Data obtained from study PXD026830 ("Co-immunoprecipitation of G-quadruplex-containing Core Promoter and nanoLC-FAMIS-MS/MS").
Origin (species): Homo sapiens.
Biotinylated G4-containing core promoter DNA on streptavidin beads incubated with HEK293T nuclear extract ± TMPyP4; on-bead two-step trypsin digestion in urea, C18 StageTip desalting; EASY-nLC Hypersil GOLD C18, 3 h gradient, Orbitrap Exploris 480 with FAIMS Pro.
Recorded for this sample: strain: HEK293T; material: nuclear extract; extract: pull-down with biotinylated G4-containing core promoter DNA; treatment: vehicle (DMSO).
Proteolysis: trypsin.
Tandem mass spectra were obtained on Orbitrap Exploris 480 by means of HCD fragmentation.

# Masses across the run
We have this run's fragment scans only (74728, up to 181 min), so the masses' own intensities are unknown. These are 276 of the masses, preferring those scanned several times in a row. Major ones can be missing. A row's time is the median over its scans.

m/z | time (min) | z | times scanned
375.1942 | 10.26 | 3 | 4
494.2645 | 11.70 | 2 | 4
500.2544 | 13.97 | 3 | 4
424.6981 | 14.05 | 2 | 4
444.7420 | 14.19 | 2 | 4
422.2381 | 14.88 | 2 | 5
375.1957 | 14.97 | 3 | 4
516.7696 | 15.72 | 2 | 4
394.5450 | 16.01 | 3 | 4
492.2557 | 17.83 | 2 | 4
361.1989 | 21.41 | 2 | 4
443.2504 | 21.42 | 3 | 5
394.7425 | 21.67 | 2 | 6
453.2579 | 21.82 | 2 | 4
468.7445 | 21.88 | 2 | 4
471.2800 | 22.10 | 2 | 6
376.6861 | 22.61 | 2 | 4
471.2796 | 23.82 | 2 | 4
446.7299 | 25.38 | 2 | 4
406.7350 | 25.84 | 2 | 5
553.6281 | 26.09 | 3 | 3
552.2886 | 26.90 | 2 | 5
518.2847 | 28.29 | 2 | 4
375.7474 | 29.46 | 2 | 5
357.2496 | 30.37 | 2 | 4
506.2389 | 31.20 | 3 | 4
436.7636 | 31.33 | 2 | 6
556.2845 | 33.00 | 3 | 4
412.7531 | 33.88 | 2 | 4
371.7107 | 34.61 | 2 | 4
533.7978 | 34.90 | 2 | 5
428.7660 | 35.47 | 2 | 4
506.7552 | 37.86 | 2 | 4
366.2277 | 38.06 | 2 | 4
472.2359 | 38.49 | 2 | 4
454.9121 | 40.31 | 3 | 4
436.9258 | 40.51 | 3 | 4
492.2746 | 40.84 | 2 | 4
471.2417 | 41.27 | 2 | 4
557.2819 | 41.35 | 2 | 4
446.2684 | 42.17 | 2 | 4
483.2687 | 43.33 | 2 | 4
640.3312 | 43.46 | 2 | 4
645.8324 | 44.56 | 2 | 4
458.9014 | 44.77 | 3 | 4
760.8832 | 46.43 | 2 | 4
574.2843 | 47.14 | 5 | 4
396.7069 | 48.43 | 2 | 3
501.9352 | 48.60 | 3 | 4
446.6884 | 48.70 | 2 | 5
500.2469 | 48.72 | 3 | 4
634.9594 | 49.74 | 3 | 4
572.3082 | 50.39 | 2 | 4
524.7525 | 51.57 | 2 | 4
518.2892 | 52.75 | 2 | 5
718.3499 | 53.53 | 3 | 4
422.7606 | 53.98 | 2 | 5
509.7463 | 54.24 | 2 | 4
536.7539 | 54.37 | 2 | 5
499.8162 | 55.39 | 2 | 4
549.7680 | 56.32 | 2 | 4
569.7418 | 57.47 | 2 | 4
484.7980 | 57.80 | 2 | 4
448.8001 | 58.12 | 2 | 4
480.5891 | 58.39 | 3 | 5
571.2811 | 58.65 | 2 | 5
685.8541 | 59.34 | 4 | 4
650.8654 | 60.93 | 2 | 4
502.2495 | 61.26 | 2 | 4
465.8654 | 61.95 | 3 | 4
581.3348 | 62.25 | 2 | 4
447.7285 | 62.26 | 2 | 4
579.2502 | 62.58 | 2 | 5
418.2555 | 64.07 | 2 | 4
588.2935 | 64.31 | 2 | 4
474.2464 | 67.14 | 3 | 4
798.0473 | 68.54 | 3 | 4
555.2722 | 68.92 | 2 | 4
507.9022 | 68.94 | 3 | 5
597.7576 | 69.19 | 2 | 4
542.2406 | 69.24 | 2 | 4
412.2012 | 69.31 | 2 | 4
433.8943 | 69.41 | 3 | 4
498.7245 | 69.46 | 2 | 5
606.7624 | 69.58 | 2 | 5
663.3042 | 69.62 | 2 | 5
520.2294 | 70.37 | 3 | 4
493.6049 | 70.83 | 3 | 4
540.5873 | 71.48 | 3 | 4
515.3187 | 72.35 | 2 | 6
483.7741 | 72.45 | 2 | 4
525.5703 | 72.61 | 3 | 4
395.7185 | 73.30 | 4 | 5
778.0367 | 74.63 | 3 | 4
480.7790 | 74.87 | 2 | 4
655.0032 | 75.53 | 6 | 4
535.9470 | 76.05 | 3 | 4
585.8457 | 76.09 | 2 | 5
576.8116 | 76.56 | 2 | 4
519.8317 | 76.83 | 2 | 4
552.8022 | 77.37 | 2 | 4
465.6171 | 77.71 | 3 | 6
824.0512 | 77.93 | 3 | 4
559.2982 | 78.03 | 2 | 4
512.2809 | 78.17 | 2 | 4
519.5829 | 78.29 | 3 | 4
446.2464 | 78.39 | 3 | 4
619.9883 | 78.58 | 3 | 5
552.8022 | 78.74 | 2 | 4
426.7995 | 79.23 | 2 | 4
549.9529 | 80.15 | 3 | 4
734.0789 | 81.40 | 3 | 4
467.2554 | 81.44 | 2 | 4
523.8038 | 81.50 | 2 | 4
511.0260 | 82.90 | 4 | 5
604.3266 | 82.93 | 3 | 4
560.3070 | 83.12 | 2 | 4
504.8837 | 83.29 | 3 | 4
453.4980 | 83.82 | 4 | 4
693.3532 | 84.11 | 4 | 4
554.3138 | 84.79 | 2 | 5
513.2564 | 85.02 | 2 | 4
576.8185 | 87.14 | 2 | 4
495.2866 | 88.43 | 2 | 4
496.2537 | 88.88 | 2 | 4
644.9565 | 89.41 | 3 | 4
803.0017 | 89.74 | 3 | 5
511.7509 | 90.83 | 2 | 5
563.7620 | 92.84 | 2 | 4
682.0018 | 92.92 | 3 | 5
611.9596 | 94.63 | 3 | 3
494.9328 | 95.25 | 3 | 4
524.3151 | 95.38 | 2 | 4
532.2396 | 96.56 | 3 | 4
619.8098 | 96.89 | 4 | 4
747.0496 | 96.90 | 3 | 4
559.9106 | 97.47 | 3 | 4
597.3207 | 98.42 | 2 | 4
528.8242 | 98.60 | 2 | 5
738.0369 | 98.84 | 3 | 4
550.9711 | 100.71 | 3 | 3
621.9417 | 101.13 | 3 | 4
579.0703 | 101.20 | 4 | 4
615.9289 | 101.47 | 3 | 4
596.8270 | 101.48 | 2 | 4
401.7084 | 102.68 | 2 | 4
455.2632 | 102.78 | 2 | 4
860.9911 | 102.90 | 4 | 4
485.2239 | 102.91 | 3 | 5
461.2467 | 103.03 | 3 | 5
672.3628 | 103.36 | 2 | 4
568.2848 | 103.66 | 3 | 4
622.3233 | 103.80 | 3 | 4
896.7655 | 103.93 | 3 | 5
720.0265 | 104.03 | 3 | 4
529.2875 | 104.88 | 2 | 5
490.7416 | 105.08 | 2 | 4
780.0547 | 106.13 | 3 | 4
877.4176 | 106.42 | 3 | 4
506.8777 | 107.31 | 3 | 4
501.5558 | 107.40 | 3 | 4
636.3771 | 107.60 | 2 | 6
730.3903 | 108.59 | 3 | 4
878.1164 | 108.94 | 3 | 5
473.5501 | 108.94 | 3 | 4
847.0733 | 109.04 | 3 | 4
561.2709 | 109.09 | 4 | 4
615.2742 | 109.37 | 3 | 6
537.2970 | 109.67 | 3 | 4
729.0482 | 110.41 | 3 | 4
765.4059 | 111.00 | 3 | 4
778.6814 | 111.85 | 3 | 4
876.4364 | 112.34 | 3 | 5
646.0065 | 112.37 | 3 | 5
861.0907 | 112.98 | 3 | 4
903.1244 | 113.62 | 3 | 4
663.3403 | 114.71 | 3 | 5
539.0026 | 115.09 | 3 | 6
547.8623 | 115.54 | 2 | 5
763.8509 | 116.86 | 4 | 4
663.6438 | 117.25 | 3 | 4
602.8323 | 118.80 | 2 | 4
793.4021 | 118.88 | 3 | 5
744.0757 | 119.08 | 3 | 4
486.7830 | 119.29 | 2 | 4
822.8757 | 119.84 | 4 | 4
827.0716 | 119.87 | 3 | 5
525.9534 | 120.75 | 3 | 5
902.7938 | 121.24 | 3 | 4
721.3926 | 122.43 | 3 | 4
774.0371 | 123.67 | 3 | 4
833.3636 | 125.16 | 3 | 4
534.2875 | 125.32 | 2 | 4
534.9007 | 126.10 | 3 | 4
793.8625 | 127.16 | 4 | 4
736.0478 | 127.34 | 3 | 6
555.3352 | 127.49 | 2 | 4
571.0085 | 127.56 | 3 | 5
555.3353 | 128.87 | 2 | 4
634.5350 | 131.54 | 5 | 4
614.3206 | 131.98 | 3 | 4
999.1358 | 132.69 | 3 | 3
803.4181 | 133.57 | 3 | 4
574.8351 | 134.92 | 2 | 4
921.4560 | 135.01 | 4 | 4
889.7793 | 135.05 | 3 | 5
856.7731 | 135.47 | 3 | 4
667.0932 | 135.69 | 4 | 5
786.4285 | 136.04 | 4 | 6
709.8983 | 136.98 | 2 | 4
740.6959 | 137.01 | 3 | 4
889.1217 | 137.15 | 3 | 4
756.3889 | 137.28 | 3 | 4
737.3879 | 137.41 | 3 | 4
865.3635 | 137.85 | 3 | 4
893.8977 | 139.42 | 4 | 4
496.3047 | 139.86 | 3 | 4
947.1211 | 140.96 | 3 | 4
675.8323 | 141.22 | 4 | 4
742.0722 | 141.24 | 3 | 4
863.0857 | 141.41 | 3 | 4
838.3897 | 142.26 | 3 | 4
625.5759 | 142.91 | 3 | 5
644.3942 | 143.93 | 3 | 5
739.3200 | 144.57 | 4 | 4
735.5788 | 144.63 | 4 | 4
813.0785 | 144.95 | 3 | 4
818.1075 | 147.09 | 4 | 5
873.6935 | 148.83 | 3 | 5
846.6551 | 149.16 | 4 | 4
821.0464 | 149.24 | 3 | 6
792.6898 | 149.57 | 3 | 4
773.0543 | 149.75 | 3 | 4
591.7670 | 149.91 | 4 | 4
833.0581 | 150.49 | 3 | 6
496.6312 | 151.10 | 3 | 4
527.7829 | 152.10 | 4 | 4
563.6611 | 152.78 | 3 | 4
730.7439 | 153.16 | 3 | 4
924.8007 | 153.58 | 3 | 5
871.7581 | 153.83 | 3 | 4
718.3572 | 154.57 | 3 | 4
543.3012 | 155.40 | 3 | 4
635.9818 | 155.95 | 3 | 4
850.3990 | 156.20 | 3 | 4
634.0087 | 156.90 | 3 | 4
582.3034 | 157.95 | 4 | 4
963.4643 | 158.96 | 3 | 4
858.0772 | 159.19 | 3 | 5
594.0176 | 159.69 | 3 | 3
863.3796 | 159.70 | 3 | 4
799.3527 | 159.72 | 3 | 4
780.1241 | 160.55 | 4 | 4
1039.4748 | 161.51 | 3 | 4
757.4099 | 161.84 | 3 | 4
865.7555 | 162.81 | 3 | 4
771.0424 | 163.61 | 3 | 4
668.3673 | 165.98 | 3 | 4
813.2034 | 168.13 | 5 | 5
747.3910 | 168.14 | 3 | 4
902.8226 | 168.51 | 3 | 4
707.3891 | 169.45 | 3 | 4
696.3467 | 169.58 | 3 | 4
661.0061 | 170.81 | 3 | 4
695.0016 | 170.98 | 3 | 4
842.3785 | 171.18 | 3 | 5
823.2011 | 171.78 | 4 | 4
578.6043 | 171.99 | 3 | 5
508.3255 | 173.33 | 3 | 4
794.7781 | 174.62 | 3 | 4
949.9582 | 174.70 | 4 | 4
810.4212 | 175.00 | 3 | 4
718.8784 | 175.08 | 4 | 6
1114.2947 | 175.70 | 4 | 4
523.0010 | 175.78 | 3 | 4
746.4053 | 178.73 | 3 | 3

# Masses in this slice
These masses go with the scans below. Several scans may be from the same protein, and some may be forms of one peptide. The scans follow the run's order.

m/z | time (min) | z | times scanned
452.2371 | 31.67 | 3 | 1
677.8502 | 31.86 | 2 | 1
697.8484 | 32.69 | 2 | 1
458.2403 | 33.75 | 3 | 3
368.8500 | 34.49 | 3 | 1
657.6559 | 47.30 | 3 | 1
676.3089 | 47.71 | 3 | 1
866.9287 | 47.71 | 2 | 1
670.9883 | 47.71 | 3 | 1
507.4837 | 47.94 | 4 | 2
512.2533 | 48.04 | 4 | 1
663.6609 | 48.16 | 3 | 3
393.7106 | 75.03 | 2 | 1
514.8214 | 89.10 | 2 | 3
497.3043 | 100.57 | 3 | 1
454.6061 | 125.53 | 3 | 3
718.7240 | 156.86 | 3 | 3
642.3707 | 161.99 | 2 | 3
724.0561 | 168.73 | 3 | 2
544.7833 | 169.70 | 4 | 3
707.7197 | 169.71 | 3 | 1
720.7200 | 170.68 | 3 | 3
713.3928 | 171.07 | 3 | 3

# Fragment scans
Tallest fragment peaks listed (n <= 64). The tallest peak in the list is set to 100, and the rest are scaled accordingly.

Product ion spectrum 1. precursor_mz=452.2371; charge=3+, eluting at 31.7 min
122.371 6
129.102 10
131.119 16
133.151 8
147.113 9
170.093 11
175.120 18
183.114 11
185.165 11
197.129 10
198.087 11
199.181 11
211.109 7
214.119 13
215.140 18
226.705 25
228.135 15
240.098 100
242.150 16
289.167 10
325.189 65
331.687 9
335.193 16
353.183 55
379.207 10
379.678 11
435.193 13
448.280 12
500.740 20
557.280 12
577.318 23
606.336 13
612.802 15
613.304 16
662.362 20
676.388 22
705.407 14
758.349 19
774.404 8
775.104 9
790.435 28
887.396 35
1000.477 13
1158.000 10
Explained peaks:
- 175.120: y1
- 289.167: y2
- 758.349: y6
- 379.678: y6^2
- 887.396: y7
- 1000.477: y8
- 500.740: y8^2
- 557.280: y9^2
- 242.150: b2
- 435.193: y7-18^2
- 612.802: y10-17^2
- 613.304: y10-17^2 13C
Match: LQLLED[-18.0106]DKENR, probability 35%; LQLLEDD[-18.0106]KENR, probability 35%; LQLLEDDKE[-18.0106]NR, probability 20%
Same sequence; the site is what is uncertain.

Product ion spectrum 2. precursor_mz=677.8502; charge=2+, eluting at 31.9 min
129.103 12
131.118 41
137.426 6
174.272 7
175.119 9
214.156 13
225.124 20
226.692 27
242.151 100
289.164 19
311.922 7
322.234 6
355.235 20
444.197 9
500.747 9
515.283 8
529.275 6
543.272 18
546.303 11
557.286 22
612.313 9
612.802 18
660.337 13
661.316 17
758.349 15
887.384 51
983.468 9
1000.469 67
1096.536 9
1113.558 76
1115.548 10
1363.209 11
Explained peaks:
- 175.119: y1
- 289.164: y2
- 546.303: y4
- 661.316: y5
- 758.349: y6
- 887.384: y7
- 444.197: y7^2
- 1000.469: y8
- 500.747: y8^2
- 1113.558: y9
- 557.286: y9^2
- 242.151: b2
- 355.235: b3
- 529.275: y4-17
- 1096.536: y9-17
- 612.313: y10-18^2
- 612.802: y10-17^2
- 225.124: b2-17
- 214.156: a2
Match: LQLLED[-18.0106]DKENR, probability 45%; LQLLEDD[-18.0106]KENR, probability 45%
Same sequence; the site is what is uncertain.

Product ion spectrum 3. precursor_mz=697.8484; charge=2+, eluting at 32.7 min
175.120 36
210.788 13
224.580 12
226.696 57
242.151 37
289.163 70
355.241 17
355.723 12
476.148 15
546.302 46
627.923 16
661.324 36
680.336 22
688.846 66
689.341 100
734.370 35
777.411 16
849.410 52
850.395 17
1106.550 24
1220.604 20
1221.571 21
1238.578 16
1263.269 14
Explained peaks:
- 175.120: y1
- 289.163: y2
- 546.302: y4
- 661.324: y5
- 242.151: b2
- 355.241: b3
- 734.370: b6
- 849.410: b7
- 1106.550: b9
- 688.846: p-18^2
- 689.341: p-17^2
Match: LQLLEDDKENR with a sodium ion in place of a proton (+21.982 Da) (unlocalised), probability 90%

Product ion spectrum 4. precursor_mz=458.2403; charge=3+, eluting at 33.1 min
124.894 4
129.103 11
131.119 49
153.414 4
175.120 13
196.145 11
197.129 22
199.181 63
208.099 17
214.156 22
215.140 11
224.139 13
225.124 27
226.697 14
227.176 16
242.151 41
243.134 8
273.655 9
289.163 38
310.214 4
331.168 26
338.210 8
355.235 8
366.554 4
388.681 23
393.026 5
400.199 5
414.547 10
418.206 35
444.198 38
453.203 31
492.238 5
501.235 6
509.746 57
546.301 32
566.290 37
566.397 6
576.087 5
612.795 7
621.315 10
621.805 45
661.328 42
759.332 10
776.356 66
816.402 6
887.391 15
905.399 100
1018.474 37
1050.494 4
Against scan 3, this peptide measures about 21.98 Da lighter. The peaks in common include that scan's b2, b3, y1, y2, y4 and y5.
Explained peaks:
- 175.120: y1
- 289.163: y2
- 418.206: y3
- 546.301: y4
- 273.655: y4^2
- 661.328: y5
- 331.168: y5^2
- 776.356: y6
- 388.681: y6^2
- 905.399: y7
- 453.203: y7^2
- 1018.474: y8
- 509.746: y8^2
- 566.290: y9^2
- 242.151: b2
- 355.235: b3
- 400.199: y3-18
- 759.332: y6-17
- 887.391: y7-18
- 444.198: y7-18^2
- 501.235: y8-17^2
- 621.315: y10-18^2
- 621.805: y10-17^2
- 224.139: b2-18
- 225.124: b2-17
- 338.210: b3-17
- 214.156: a2
- 199.181: int(LL-28)
- 215.140: int(LE-28)
- 227.176: int(LL)
- 243.134: int(LE)
Match: LQLLEDDKENR, probability 99%

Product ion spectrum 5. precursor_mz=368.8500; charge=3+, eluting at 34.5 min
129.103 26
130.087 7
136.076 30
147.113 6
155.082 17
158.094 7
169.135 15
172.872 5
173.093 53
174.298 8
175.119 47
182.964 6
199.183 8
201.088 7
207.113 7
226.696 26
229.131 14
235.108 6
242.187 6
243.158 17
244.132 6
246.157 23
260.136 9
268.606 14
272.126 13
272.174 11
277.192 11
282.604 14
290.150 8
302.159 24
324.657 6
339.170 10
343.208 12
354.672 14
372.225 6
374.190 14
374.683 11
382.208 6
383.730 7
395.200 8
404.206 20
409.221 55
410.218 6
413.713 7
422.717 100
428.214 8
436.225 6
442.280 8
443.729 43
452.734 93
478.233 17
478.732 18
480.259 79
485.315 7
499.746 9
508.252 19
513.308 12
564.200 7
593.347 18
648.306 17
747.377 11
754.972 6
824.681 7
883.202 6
Explained peaks:
- 175.119: y1
- 272.174: y2
- 343.208: y3
- 442.280: y4
- 354.672: y6^2
- 404.206: y7^2
- 452.734: y8^2
- 302.159: y8^3
- 201.088: b2
- 564.200: b5
- 158.094: y1-17
- 395.200: y7-18^2
- 443.729: y8-18^2
- 508.252: y9-18^2
- 173.093: a2
Match: AEPVEVVAPR, carrying a calcium ion in place of two protons (+37.947 Da) at an undetermined site, probability 90%

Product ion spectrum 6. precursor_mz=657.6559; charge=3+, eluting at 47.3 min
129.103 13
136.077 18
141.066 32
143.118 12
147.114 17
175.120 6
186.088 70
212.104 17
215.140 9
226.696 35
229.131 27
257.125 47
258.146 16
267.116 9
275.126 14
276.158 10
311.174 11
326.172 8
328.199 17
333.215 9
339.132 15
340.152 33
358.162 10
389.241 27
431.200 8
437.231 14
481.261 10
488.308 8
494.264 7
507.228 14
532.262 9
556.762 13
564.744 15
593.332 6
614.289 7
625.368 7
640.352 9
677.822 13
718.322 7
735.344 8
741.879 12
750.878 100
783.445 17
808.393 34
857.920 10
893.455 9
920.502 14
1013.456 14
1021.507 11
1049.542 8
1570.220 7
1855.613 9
Explained peaks:
- 147.114: y1
- 276.158: y2
- 389.241: y3
- 488.308: y4
- 625.368: y5
- 783.445: y7
- 920.502: y8
- 1049.542: y9
- 750.878: y14^2
- 808.393: y15^2
- 857.920: y16^2
- 893.455: y17^2
- 186.088: b3
- 257.125: b4
- 129.103: y1-18
- 258.146: y2-18
- 741.879: y14-18^2
- 229.131: a4
- 339.132: int(PDS[-18.0106]G)
Match: GGAAVDPDS[-18.0106]GLEHSAHVLEK, probability 45%; GGAAVDPD[-18.0106]SGLEHSAHVLEK, probability 40%
Same sequence; the site is what is uncertain.

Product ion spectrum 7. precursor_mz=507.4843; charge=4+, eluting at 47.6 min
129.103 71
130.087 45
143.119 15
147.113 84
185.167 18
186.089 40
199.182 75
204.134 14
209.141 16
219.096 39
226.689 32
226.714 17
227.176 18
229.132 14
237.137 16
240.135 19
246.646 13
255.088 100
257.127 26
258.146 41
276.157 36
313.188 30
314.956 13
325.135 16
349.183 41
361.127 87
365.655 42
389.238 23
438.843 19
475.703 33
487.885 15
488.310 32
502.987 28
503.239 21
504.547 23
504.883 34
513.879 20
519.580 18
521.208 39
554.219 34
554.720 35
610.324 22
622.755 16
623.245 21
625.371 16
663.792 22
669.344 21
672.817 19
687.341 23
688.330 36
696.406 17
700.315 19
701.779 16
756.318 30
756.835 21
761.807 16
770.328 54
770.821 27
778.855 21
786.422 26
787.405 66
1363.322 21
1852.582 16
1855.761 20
Explained peaks: no ion series assigned
Match: unassigned

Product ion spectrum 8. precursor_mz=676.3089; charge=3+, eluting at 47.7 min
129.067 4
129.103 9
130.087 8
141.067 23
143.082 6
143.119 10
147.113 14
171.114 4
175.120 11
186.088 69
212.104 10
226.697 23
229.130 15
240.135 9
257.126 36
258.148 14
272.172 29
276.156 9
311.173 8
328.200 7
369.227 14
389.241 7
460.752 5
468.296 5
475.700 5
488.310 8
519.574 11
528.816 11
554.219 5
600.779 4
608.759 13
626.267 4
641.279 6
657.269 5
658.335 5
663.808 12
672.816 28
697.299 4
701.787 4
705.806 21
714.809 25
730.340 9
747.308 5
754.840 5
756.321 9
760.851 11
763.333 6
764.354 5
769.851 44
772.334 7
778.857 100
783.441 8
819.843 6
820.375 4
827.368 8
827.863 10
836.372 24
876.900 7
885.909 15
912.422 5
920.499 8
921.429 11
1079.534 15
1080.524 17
Explained peaks:
- 147.113: y1
- 276.156: y2
- 389.241: y3
- 488.310: y4
- 783.441: y7
- 920.499: y8
- 460.752: y8^2
- 672.816: y12^2
- 730.340: y13^2
- 778.857: y14^2
- 836.372: y15^2
- 885.909: y16^2
- 921.429: y17^2
- 186.088: b3
- 257.126: b4
- 701.787: b15^2
- 819.843: b17^2
- 129.103: y1-18
- 130.087: y1-17
- 258.148: y2-18
- 663.808: y12-18^2
- 769.851: y14-18^2
- 827.863: y15-17^2
- 876.900: y16-18^2
- 912.422: y17-18^2
- 657.269: b14-18^2
- 229.130: a4
- 129.067: int(GA)
- 143.082: int(AA)
- 143.119: int(AV-28)
- 171.114: int(AV)
Match: GGAAVDPDSGLEHSAHVLEK + a calcium ion in place of two protons (+37.947 Da) (site open), probability 90%

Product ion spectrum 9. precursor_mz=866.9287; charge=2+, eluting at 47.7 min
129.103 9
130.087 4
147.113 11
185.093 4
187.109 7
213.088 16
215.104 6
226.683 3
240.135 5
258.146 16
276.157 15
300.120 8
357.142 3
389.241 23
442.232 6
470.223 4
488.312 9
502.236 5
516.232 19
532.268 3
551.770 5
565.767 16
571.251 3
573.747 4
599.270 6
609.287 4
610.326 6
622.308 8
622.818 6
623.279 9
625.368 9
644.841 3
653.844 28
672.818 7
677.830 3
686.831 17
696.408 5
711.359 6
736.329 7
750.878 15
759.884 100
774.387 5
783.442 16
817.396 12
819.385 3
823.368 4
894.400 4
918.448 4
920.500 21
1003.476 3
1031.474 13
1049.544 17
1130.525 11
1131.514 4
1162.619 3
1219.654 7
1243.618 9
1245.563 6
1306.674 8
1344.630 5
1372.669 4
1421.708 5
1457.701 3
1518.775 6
Relative to scan 8, this peptide measures about 294.06 Da lighter. Recurring here: that scan's y1, y2, y3, y4, y7 and y8. Moved by the same mass, divided by the ion's charge: that scan's b17^2 to 672.818 (b13^2 here).
Explained peaks:
- 147.113: y1
- 276.157: y2
- 389.241: y3
- 488.312: y4
- 625.368: y5
- 696.408: y6
- 783.442: y7
- 920.500: y8
- 1049.544: y9
- 1162.619: y10
- 1219.654: y11
- 610.326: y11^2
- 1306.674: y12
- 653.844: y12^2
- 1421.708: y13
- 711.359: y13^2
- 1518.775: y14
- 759.884: y14^2
- 817.396: y15^2
- 215.104: b2
- 1245.563: b12
- 623.279: b12^2
- 1344.630: b13
- 672.818: b13^2
- 1457.701: b14
- 129.103: y1-18
- 130.087: y1-17
- 258.146: y2-18
- 644.841: y12-18^2
- 750.878: y14-18^2
- 187.109: a2
- 185.093: int(DP-28)
- 213.088: int(DP)
- 300.120: int(PDS)
- 357.142: int(PDSG)
- 470.223: int(PDSGL)
- 599.270: int(PDSGLE)
Match: VDPDSGLEHSAHVLEK, probability 99%

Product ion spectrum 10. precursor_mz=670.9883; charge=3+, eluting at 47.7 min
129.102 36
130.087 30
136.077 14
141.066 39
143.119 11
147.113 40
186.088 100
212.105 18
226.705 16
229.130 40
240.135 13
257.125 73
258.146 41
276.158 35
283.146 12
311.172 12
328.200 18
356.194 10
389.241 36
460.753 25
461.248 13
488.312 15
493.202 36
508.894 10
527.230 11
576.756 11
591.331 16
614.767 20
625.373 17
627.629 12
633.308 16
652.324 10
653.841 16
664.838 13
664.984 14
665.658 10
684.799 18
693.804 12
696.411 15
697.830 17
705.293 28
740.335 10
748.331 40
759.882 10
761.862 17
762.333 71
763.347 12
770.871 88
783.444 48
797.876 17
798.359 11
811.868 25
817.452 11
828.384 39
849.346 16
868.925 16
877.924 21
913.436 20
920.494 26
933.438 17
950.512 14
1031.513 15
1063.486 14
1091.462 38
Against scan 8, this peptide measures about 15.96 Da lighter. Recurring here: that scan's b4, y1, y2, y3, y4, y7, y8 and y8^2. Shifted by that mass, divided by the ion's charge: that scan's b15^2 to 693.804, b17^2 to 811.868, y15^2 to 828.384, y16^2 to 877.924, y17^2 to 913.436.
Explained peaks:
- 147.113: y1
- 276.158: y2
- 389.241: y3
- 488.312: y4
- 625.373: y5
- 696.411: y6
- 783.444: y7
- 920.494: y8
- 460.753: y8^2
- 653.841: y12^2
- 759.882: y14^2
- 828.384: y15^2
- 877.924: y16^2
- 913.436: y17^2
- 186.088: b3
- 257.125: b4
- 356.194: b5
- 493.202: b6
- 705.293: b8
- 849.346: b10
- 1091.462: b12
- 614.767: b13^2
- 693.804: b15^2
- 762.333: b16^2
- 811.868: b17^2
- 129.102: y1-18
- 130.087: y1-17
- 258.146: y2-18
- 1031.513: y9-18
- 868.925: y16-18^2
- 684.799: b15-18^2
- 229.130: a4
- 328.200: a5
- 664.984: p-18^3
Match: GGAAVDPDSGLEHSAHVLEK + a sodium ion in place of a proton (+21.982 Da) (site open), probability 90%

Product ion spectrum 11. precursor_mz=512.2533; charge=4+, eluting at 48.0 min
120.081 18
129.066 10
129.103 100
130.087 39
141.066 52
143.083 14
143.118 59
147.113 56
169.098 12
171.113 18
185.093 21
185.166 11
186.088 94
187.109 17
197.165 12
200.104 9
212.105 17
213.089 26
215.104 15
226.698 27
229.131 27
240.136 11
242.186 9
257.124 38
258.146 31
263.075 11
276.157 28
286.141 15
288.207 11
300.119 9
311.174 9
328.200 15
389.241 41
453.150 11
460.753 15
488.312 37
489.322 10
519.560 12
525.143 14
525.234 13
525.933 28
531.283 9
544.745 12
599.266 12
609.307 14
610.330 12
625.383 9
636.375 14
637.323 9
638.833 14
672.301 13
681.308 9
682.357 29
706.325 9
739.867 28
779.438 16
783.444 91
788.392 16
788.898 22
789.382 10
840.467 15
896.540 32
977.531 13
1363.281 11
Explained peaks:
- 147.113: y1
- 276.157: y2
- 389.241: y3
- 488.312: y4
- 783.444: y7
- 977.531: y8
- 610.330: y10^2
- 638.833: y11^2
- 682.357: y12^2
- 739.867: y13^2
- 788.392: y14^2
- 525.933: y14^3
- 186.088: b3
- 257.124: b4
- 129.103: y1-18
- 130.087: y1-17
- 258.146: y2-18
- 229.131: a4
- 129.066: int(GA)
- 143.083: int(AA)
- 143.118: int(AV-28)
- 171.113: int(AV)
- 185.093: int(DP-28)
- 187.109: int(VD-28)
- 200.104: int(GAA)
- 213.089: int(DP)
- 215.104: int(VD)
- 286.141: int(AVD)
- 300.119: int(PDS)
- 599.266: int(PDSGLE)
- 788.898: y14^2 13C
Match: GGAAVDPDSGLEH[+57.0215]SAHVLEK, probability 30%; GGAAVDPDSGLEHSAH[+57.0215]VLEK, probability 25%; GGAAVDPDSGLE[+57.0215]HSAHVLEK, probability 20%
Same sequence; the site is what is uncertain.

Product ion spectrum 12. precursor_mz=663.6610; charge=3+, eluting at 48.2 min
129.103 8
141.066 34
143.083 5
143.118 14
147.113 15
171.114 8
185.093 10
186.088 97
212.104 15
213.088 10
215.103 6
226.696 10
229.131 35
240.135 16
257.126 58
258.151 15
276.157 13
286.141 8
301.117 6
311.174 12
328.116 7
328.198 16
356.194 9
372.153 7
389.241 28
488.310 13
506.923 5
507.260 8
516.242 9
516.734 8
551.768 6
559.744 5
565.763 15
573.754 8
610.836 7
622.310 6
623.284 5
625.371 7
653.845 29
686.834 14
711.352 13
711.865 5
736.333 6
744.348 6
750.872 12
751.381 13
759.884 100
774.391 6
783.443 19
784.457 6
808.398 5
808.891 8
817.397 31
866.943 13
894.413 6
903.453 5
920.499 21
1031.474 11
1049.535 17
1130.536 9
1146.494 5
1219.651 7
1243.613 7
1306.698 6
Relative to scan 10, this peptide measures about 21.98 Da lighter. Shared peaks include scan 10's y2, y3, y4, y5, y7, y8, y12^2 and y14^2. Moved by the same mass, divided by the ion's charge: scan 10's y15^2 to 817.397.
Explained peaks:
- 147.113: y1
- 276.157: y2
- 389.241: y3
- 488.310: y4
- 625.371: y5
- 783.443: y7
- 920.499: y8
- 1049.535: y9
- 1219.651: y11
- 653.845: y12^2
- 711.352: y13^2
- 759.884: y14^2
- 817.397: y15^2
- 186.088: b3
- 257.126: b4
- 356.194: b5
- 129.103: y1-18
- 750.872: y14-18^2
- 808.398: y15-18^2
- 808.891: y15-17^2
- 229.131: a4
- 328.198: a5
- 143.083: int(AA)
- 143.118: int(AV-28)
- 171.114: int(AV)
- 185.093: int(DP-28)
- 213.088: int(DP)
- 215.103: int(VD)
- 286.141: int(AVD)
- 328.116: int(DPD)
Match: GGAAVDPDSGLEHSAHVLEK, probability 99%

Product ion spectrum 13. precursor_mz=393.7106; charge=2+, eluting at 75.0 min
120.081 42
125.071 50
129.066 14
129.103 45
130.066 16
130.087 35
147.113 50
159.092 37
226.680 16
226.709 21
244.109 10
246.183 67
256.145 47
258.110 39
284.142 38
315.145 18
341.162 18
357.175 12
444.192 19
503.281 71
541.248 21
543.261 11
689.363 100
Explained peaks:
- 147.113: y1
- 246.183: y2
- 503.281: y5
- 689.363: y6
- 284.142: b2
- 341.162: b3
- 541.248: b5
- 129.103: y1-18
- 130.087: y1-17
- 256.145: a2
- 129.066: int(GA)
- 244.109: int(WG)
- 258.110: int(GAE)
- 315.145: int(WGA)
- 444.192: int(WGAE)
- 159.092: W immonium
Match: PWGAEVK, probability 98%

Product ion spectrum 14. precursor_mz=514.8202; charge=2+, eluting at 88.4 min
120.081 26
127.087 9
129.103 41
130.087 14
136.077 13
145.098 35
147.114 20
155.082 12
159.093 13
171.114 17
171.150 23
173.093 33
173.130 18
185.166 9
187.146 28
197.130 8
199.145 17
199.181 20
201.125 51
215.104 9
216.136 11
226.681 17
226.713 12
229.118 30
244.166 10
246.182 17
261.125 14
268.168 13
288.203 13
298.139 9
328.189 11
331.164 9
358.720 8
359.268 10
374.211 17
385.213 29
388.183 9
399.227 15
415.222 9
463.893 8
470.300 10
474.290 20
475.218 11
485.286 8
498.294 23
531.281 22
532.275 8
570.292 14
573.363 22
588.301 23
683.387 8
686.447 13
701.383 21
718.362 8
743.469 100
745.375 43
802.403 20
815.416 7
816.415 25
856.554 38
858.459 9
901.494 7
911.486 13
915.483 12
Explained peaks:
- 147.114: y1
- 246.182: y2
- 359.268: y3
- 474.290: y4
- 573.363: y5
- 686.447: y6
- 743.469: y7
- 856.554: y8
- 173.093: b2
- 129.103: y1-18
- 130.087: y1-17
- 470.300: y9-18^2
- 155.082: b2-18
- 268.168: b3-18
- 145.098: a2
- 328.189: int(LVD)
- 385.213: int(GLVD)
Match: ATLGLVDIVK, probability 99%

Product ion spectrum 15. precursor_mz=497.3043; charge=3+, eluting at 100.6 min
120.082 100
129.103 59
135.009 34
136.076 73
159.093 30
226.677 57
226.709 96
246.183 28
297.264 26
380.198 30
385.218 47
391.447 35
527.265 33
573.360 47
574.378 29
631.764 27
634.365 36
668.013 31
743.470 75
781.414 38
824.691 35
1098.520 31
Compared with scan 14, this peptide measures about 461.27 Da heavier. Shared peaks include scan 14's y2, y5 and y7. Moved by the same mass: scan 14's b2 to 634.365 (b6 here).
Explained peaks:
- 246.183: y2
- 573.360: y5
- 743.470: y7
- 634.365: b6
- 129.103: y1-18
- 120.082: F immonium
Match: KVFSATLGLVDIVK, probability 90%

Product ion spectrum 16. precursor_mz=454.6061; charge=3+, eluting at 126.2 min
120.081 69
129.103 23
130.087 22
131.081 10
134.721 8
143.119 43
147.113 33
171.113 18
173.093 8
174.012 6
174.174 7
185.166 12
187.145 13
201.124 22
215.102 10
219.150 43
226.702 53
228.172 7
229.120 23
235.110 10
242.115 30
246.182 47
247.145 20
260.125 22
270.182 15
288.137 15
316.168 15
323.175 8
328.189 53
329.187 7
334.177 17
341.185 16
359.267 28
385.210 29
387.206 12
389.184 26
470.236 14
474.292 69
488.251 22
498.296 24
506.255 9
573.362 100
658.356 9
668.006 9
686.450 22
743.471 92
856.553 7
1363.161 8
Relative to scan 15, the neutral mass is about 128.09 Da lighter. The peaks in common include that scan's y2, y5 and y7.
Explained peaks:
- 147.113: y1
- 246.182: y2
- 359.267: y3
- 474.292: y4
- 573.362: y5
- 686.450: y6
- 743.471: y7
- 856.553: y8
- 247.145: b2
- 334.177: b3
- 129.103: y1-18
- 130.087: y1-17
- 228.172: y2-18
- 316.168: b3-18
- 387.206: b4-18
- 488.251: b5-18
- 658.356: b7-18
- 219.150: a2
- 143.119: int(LG-28)
- 171.113: int(LG)
- 173.093: int(AT)
- 201.124: int(DI-28)
- 215.102: int(VD)
- 229.120: int(DI)
- 235.110: int(FS)
- 242.115: int(SAT-18)
- 260.125: int(SAT)
- 270.182: int(GLV)
- 328.189: int(LVD)
- 385.210: int(GLVD)
- 120.081: F immonium
Match: VFSATLGLVDIVK, probability 99%

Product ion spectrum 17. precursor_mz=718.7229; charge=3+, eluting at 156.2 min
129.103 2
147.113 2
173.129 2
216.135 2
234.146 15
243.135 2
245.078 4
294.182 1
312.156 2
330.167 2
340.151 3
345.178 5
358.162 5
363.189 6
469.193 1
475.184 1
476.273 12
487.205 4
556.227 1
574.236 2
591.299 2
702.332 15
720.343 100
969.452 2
Explained peaks: no ion series assigned
Match: unidentified

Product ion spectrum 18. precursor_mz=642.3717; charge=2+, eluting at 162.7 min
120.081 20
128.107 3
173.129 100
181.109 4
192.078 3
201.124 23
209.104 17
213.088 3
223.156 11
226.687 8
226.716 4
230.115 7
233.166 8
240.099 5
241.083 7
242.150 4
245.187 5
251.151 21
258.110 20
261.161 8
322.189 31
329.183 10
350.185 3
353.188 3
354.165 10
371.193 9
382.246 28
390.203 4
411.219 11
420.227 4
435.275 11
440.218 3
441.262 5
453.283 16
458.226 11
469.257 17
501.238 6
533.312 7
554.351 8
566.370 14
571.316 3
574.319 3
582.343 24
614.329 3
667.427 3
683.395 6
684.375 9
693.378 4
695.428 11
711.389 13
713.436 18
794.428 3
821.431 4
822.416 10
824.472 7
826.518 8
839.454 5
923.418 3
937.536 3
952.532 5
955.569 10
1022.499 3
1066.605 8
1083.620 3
Explained peaks:
- 245.187: y2
- 382.246: y3
- 453.283: y4
- 566.370: y5
- 713.436: y6
- 826.518: y7
- 955.569: y8
- 1083.620: y9
- 201.124: b2
- 329.183: b3
- 458.226: b4
- 571.316: b5
- 435.275: y4-18
- 1066.605: y9-17
- 533.312: y9-18^2
- 440.218: b4-18
- 173.129: a2
- 181.109: int(AH-28)
- 209.104: int(AH)
- 223.156: int(HI-28)
- 230.115: int(QE-28)
- 233.166: int(LF-28)
- 240.099: int(QE-18)
- 242.150: int(LQ)
- 251.151: int(HI)
- 258.110: int(QE)
- 261.161: int(LF)
- 322.189: int(LAH)
- 371.193: int(LQE)
- 390.203: int(ELF)
- 469.257: int(FLAH)
- 120.081: F immonium
Match: SLQELFLAHIL, probability 99%

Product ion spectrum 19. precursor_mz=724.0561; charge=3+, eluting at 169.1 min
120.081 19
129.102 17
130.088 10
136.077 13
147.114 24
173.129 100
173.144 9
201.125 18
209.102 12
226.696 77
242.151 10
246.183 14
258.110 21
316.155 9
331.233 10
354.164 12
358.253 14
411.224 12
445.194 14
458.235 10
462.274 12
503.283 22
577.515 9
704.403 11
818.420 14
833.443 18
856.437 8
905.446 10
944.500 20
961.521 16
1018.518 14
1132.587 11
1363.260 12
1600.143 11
Explained peaks:
- 147.114: y1
- 246.183: y2
- 503.283: y5
- 818.420: y7
- 905.446: y8
- 1018.518: y9
- 201.125: b2
- 458.235: b4
- 129.102: y1-18
- 130.088: y1-17
- 173.129: a2
- 258.110: int(GAE)
- 120.081: F immonium
Match: SLQELFLAHILSPW[+31.9898]GAEVK, probability 40%

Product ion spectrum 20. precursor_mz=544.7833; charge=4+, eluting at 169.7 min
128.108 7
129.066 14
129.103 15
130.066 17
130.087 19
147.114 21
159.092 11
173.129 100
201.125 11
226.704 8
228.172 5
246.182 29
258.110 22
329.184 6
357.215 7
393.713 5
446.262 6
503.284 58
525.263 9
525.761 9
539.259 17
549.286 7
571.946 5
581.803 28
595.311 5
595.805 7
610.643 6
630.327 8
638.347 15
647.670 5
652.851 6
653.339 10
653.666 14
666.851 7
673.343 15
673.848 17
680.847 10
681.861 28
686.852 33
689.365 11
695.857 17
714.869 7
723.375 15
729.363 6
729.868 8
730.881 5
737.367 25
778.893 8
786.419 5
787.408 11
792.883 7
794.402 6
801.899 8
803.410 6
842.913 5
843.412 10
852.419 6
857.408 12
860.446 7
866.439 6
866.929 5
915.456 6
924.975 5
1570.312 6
Explained peaks: no ion series assigned
Match: no peptide assigned

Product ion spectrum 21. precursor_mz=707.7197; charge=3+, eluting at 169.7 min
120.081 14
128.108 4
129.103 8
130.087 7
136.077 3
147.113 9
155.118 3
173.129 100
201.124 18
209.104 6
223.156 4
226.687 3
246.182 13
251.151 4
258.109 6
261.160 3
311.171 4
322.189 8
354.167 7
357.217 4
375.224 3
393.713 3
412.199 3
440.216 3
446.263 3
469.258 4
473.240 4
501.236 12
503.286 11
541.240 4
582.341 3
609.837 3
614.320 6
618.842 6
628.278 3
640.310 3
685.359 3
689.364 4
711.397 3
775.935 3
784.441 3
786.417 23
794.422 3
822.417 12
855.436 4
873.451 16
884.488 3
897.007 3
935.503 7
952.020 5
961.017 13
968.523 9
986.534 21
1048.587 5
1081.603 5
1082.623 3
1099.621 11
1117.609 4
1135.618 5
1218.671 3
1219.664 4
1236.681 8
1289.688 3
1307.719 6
Explained peaks:
- 147.113: y1
- 246.182: y2
- 375.224: y3
- 446.263: y4
- 503.286: y5
- 689.364: y6
- 786.417: y7
- 393.713: y7^2
- 873.451: y8
- 986.534: y9
- 1099.621: y10
- 1236.681: y11
- 618.842: y11^2
- 1307.719: y12
- 784.441: y14^2
- 961.017: y17^2
- 201.124: b2
- 1135.618: b10
- 129.103: y1-18
- 130.087: y1-17
- 357.217: y3-18
- 855.436: y8-18
- 968.523: y9-18
- 1081.603: y10-18
- 1218.671: y11-18
- 609.837: y11-18^2
- 952.020: y17-18^2
- 1117.609: b10-18
- 173.129: a2
- 209.104: int(AH)
- 223.156: int(HI-28)
- 251.151: int(HI)
- 258.109: int(GAE)
- 261.160: int(LF)
- 322.189: int(LAH)
- 354.167: int(LQ[-17.0265]E)
- 412.199: int(PWGA)
- 469.258: int(FLAH)
- 501.236: int(Q[-17.0265]ELF)
- 541.240: int(PWGAE)
- 640.310: int(PWGAEV)
- 120.081: F immonium
- 1219.664: y11-18 13C
Match: SLQ[-17.0265]ELFLAHILSPWGAEVK, probability 25%

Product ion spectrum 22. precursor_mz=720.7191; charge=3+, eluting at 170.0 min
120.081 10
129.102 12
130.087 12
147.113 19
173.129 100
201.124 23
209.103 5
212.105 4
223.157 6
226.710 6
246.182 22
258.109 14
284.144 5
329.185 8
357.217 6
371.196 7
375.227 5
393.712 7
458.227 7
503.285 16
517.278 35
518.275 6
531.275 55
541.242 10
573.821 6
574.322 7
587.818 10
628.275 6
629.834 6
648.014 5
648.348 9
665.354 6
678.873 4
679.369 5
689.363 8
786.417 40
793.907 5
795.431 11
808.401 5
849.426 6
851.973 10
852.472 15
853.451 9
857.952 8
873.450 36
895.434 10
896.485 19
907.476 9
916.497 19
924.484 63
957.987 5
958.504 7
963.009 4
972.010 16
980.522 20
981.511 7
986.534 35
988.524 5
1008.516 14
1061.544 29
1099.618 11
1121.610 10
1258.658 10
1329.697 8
Explained peaks: no ion series assigned
Match: not identified

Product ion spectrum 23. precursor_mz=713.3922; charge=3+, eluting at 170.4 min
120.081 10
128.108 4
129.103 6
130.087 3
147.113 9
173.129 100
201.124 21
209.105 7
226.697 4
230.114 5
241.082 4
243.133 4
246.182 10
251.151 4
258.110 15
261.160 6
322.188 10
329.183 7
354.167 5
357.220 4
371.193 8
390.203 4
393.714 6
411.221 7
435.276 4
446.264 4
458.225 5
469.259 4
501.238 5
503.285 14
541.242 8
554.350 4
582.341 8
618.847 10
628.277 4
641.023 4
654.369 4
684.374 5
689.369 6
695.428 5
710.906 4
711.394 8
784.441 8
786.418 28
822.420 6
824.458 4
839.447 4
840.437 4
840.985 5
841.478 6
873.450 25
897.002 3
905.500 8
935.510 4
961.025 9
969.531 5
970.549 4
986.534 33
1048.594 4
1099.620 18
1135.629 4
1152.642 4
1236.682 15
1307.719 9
Relative to scan 18, the neutral mass is about 854.43 Da heavier. Recurring here: scan 18's b2, b3 and b4. Moved by the same mass: scan 18's y2 to 1099.620 (y10 here), y3 to 1236.682 (y11 here), y4 to 1307.719 (y12 here).
Explained peaks:
- 147.113: y1
- 246.182: y2
- 446.264: y4
- 503.285: y5
- 689.369: y6
- 786.418: y7
- 393.714: y7^2
- 873.450: y8
- 986.534: y9
- 1099.620: y10
- 1236.682: y11
- 618.847: y11^2
- 1307.719: y12
- 654.369: y12^2
- 710.906: y13^2
- 784.441: y14^2
- 840.985: y15^2
- 905.500: y16^2
- 969.531: y17^2
- 201.124: b2
- 329.183: b3
- 458.225: b4
- 1152.642: b10
- 129.103: y1-18
- 130.087: y1-17
- 357.220: y3-18
- 897.002: y16-17^2
- 961.025: y17-17^2
- 1135.629: b10-17
- 173.129: a2
- 209.105: int(AH)
- 230.114: int(QE-28)
- 243.133: int(EL)
- 251.151: int(HI)
- 258.110: int(QE)
- 261.160: int(LF)
- 322.188: int(LAH)
- 371.193: int(LQE)
- 390.203: int(ELF)
- 435.276: int(LAHI)
- 469.259: int(FLAH)
- 541.242: int(PWGAE)
- 120.081: F immonium
Match: SLQELFLAHILSPWGAEVK, probability 99%

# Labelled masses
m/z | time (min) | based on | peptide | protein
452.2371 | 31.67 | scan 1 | LQLLED[-18.0106]DKENR (site uncertain) | PARP1
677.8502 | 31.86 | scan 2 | LQLLED[-18.0106]DKENR (site uncertain) | PARP1
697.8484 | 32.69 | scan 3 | LQLLEDDKENR with a sodium ion in place of a proton (+21.982 Da) (unlocalised) | PARP1
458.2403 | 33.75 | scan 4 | LQLLEDDKENR | PARP1
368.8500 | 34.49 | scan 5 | AEPVEVVAPR plus a calcium ion in place of two protons (+37.947 Da), site not determined | PARP1
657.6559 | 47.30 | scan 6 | GGAAVDPDS[-18.0106]GLEHSAHVLEK (site uncertain) | PARP1
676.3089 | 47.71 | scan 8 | GGAAVDPDSGLEHSAHVLEK with a calcium ion in place of two protons (+37.947 Da); the site is not settled | PARP1
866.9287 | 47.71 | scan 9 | VDPDSGLEHSAHVLEK | PARP1
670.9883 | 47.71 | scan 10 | GGAAVDPDSGLEHSAHVLEK + a sodium ion in place of a proton (+21.982 Da) (site open) | PARP1
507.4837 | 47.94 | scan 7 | no label | -
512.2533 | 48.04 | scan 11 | GGAAVDPDSGLEH[+57.0215]SAHVLEK (only a guess) | PARP1, if the peptide is right
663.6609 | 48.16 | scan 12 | GGAAVDPDSGLEHSAHVLEK | PARP1
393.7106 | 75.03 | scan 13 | PWGAEVK | PARP1
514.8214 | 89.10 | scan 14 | ATLGLVDIVK | PARP1
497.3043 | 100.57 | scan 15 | KVFSATLGLVDIVK | PARP1
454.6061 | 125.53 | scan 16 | VFSATLGLVDIVK | PARP1
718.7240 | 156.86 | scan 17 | no label | -
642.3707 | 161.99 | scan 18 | SLQELFLAHIL | PARP1
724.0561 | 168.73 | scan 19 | SLQELFLAHILSPW[+31.9898]GAEVK (only a guess) | PARP1, if the peptide is right
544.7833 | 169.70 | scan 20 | no label | -
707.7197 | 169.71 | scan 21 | SLQ[-17.0265]ELFLAHILSPWGAEVK (only a guess) | PARP1, if the peptide is right
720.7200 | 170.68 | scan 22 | no label | -
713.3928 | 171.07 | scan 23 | SLQELFLAHILSPWGAEVK | PARP1

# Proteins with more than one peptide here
- Scans 1, 2, 3, 4, 5, 6, 8, 9, 10, 12, 13, 14, 15, 16, 18 and 23: 10 peptides of Poly [ADP-ribose] polymerase 1 (PARP1, P09874). These scans cover residues 468-496, 529-548, 551-564 and 572-582 of its 1014 residues. Scans 11, 19 and 21 may belong here too.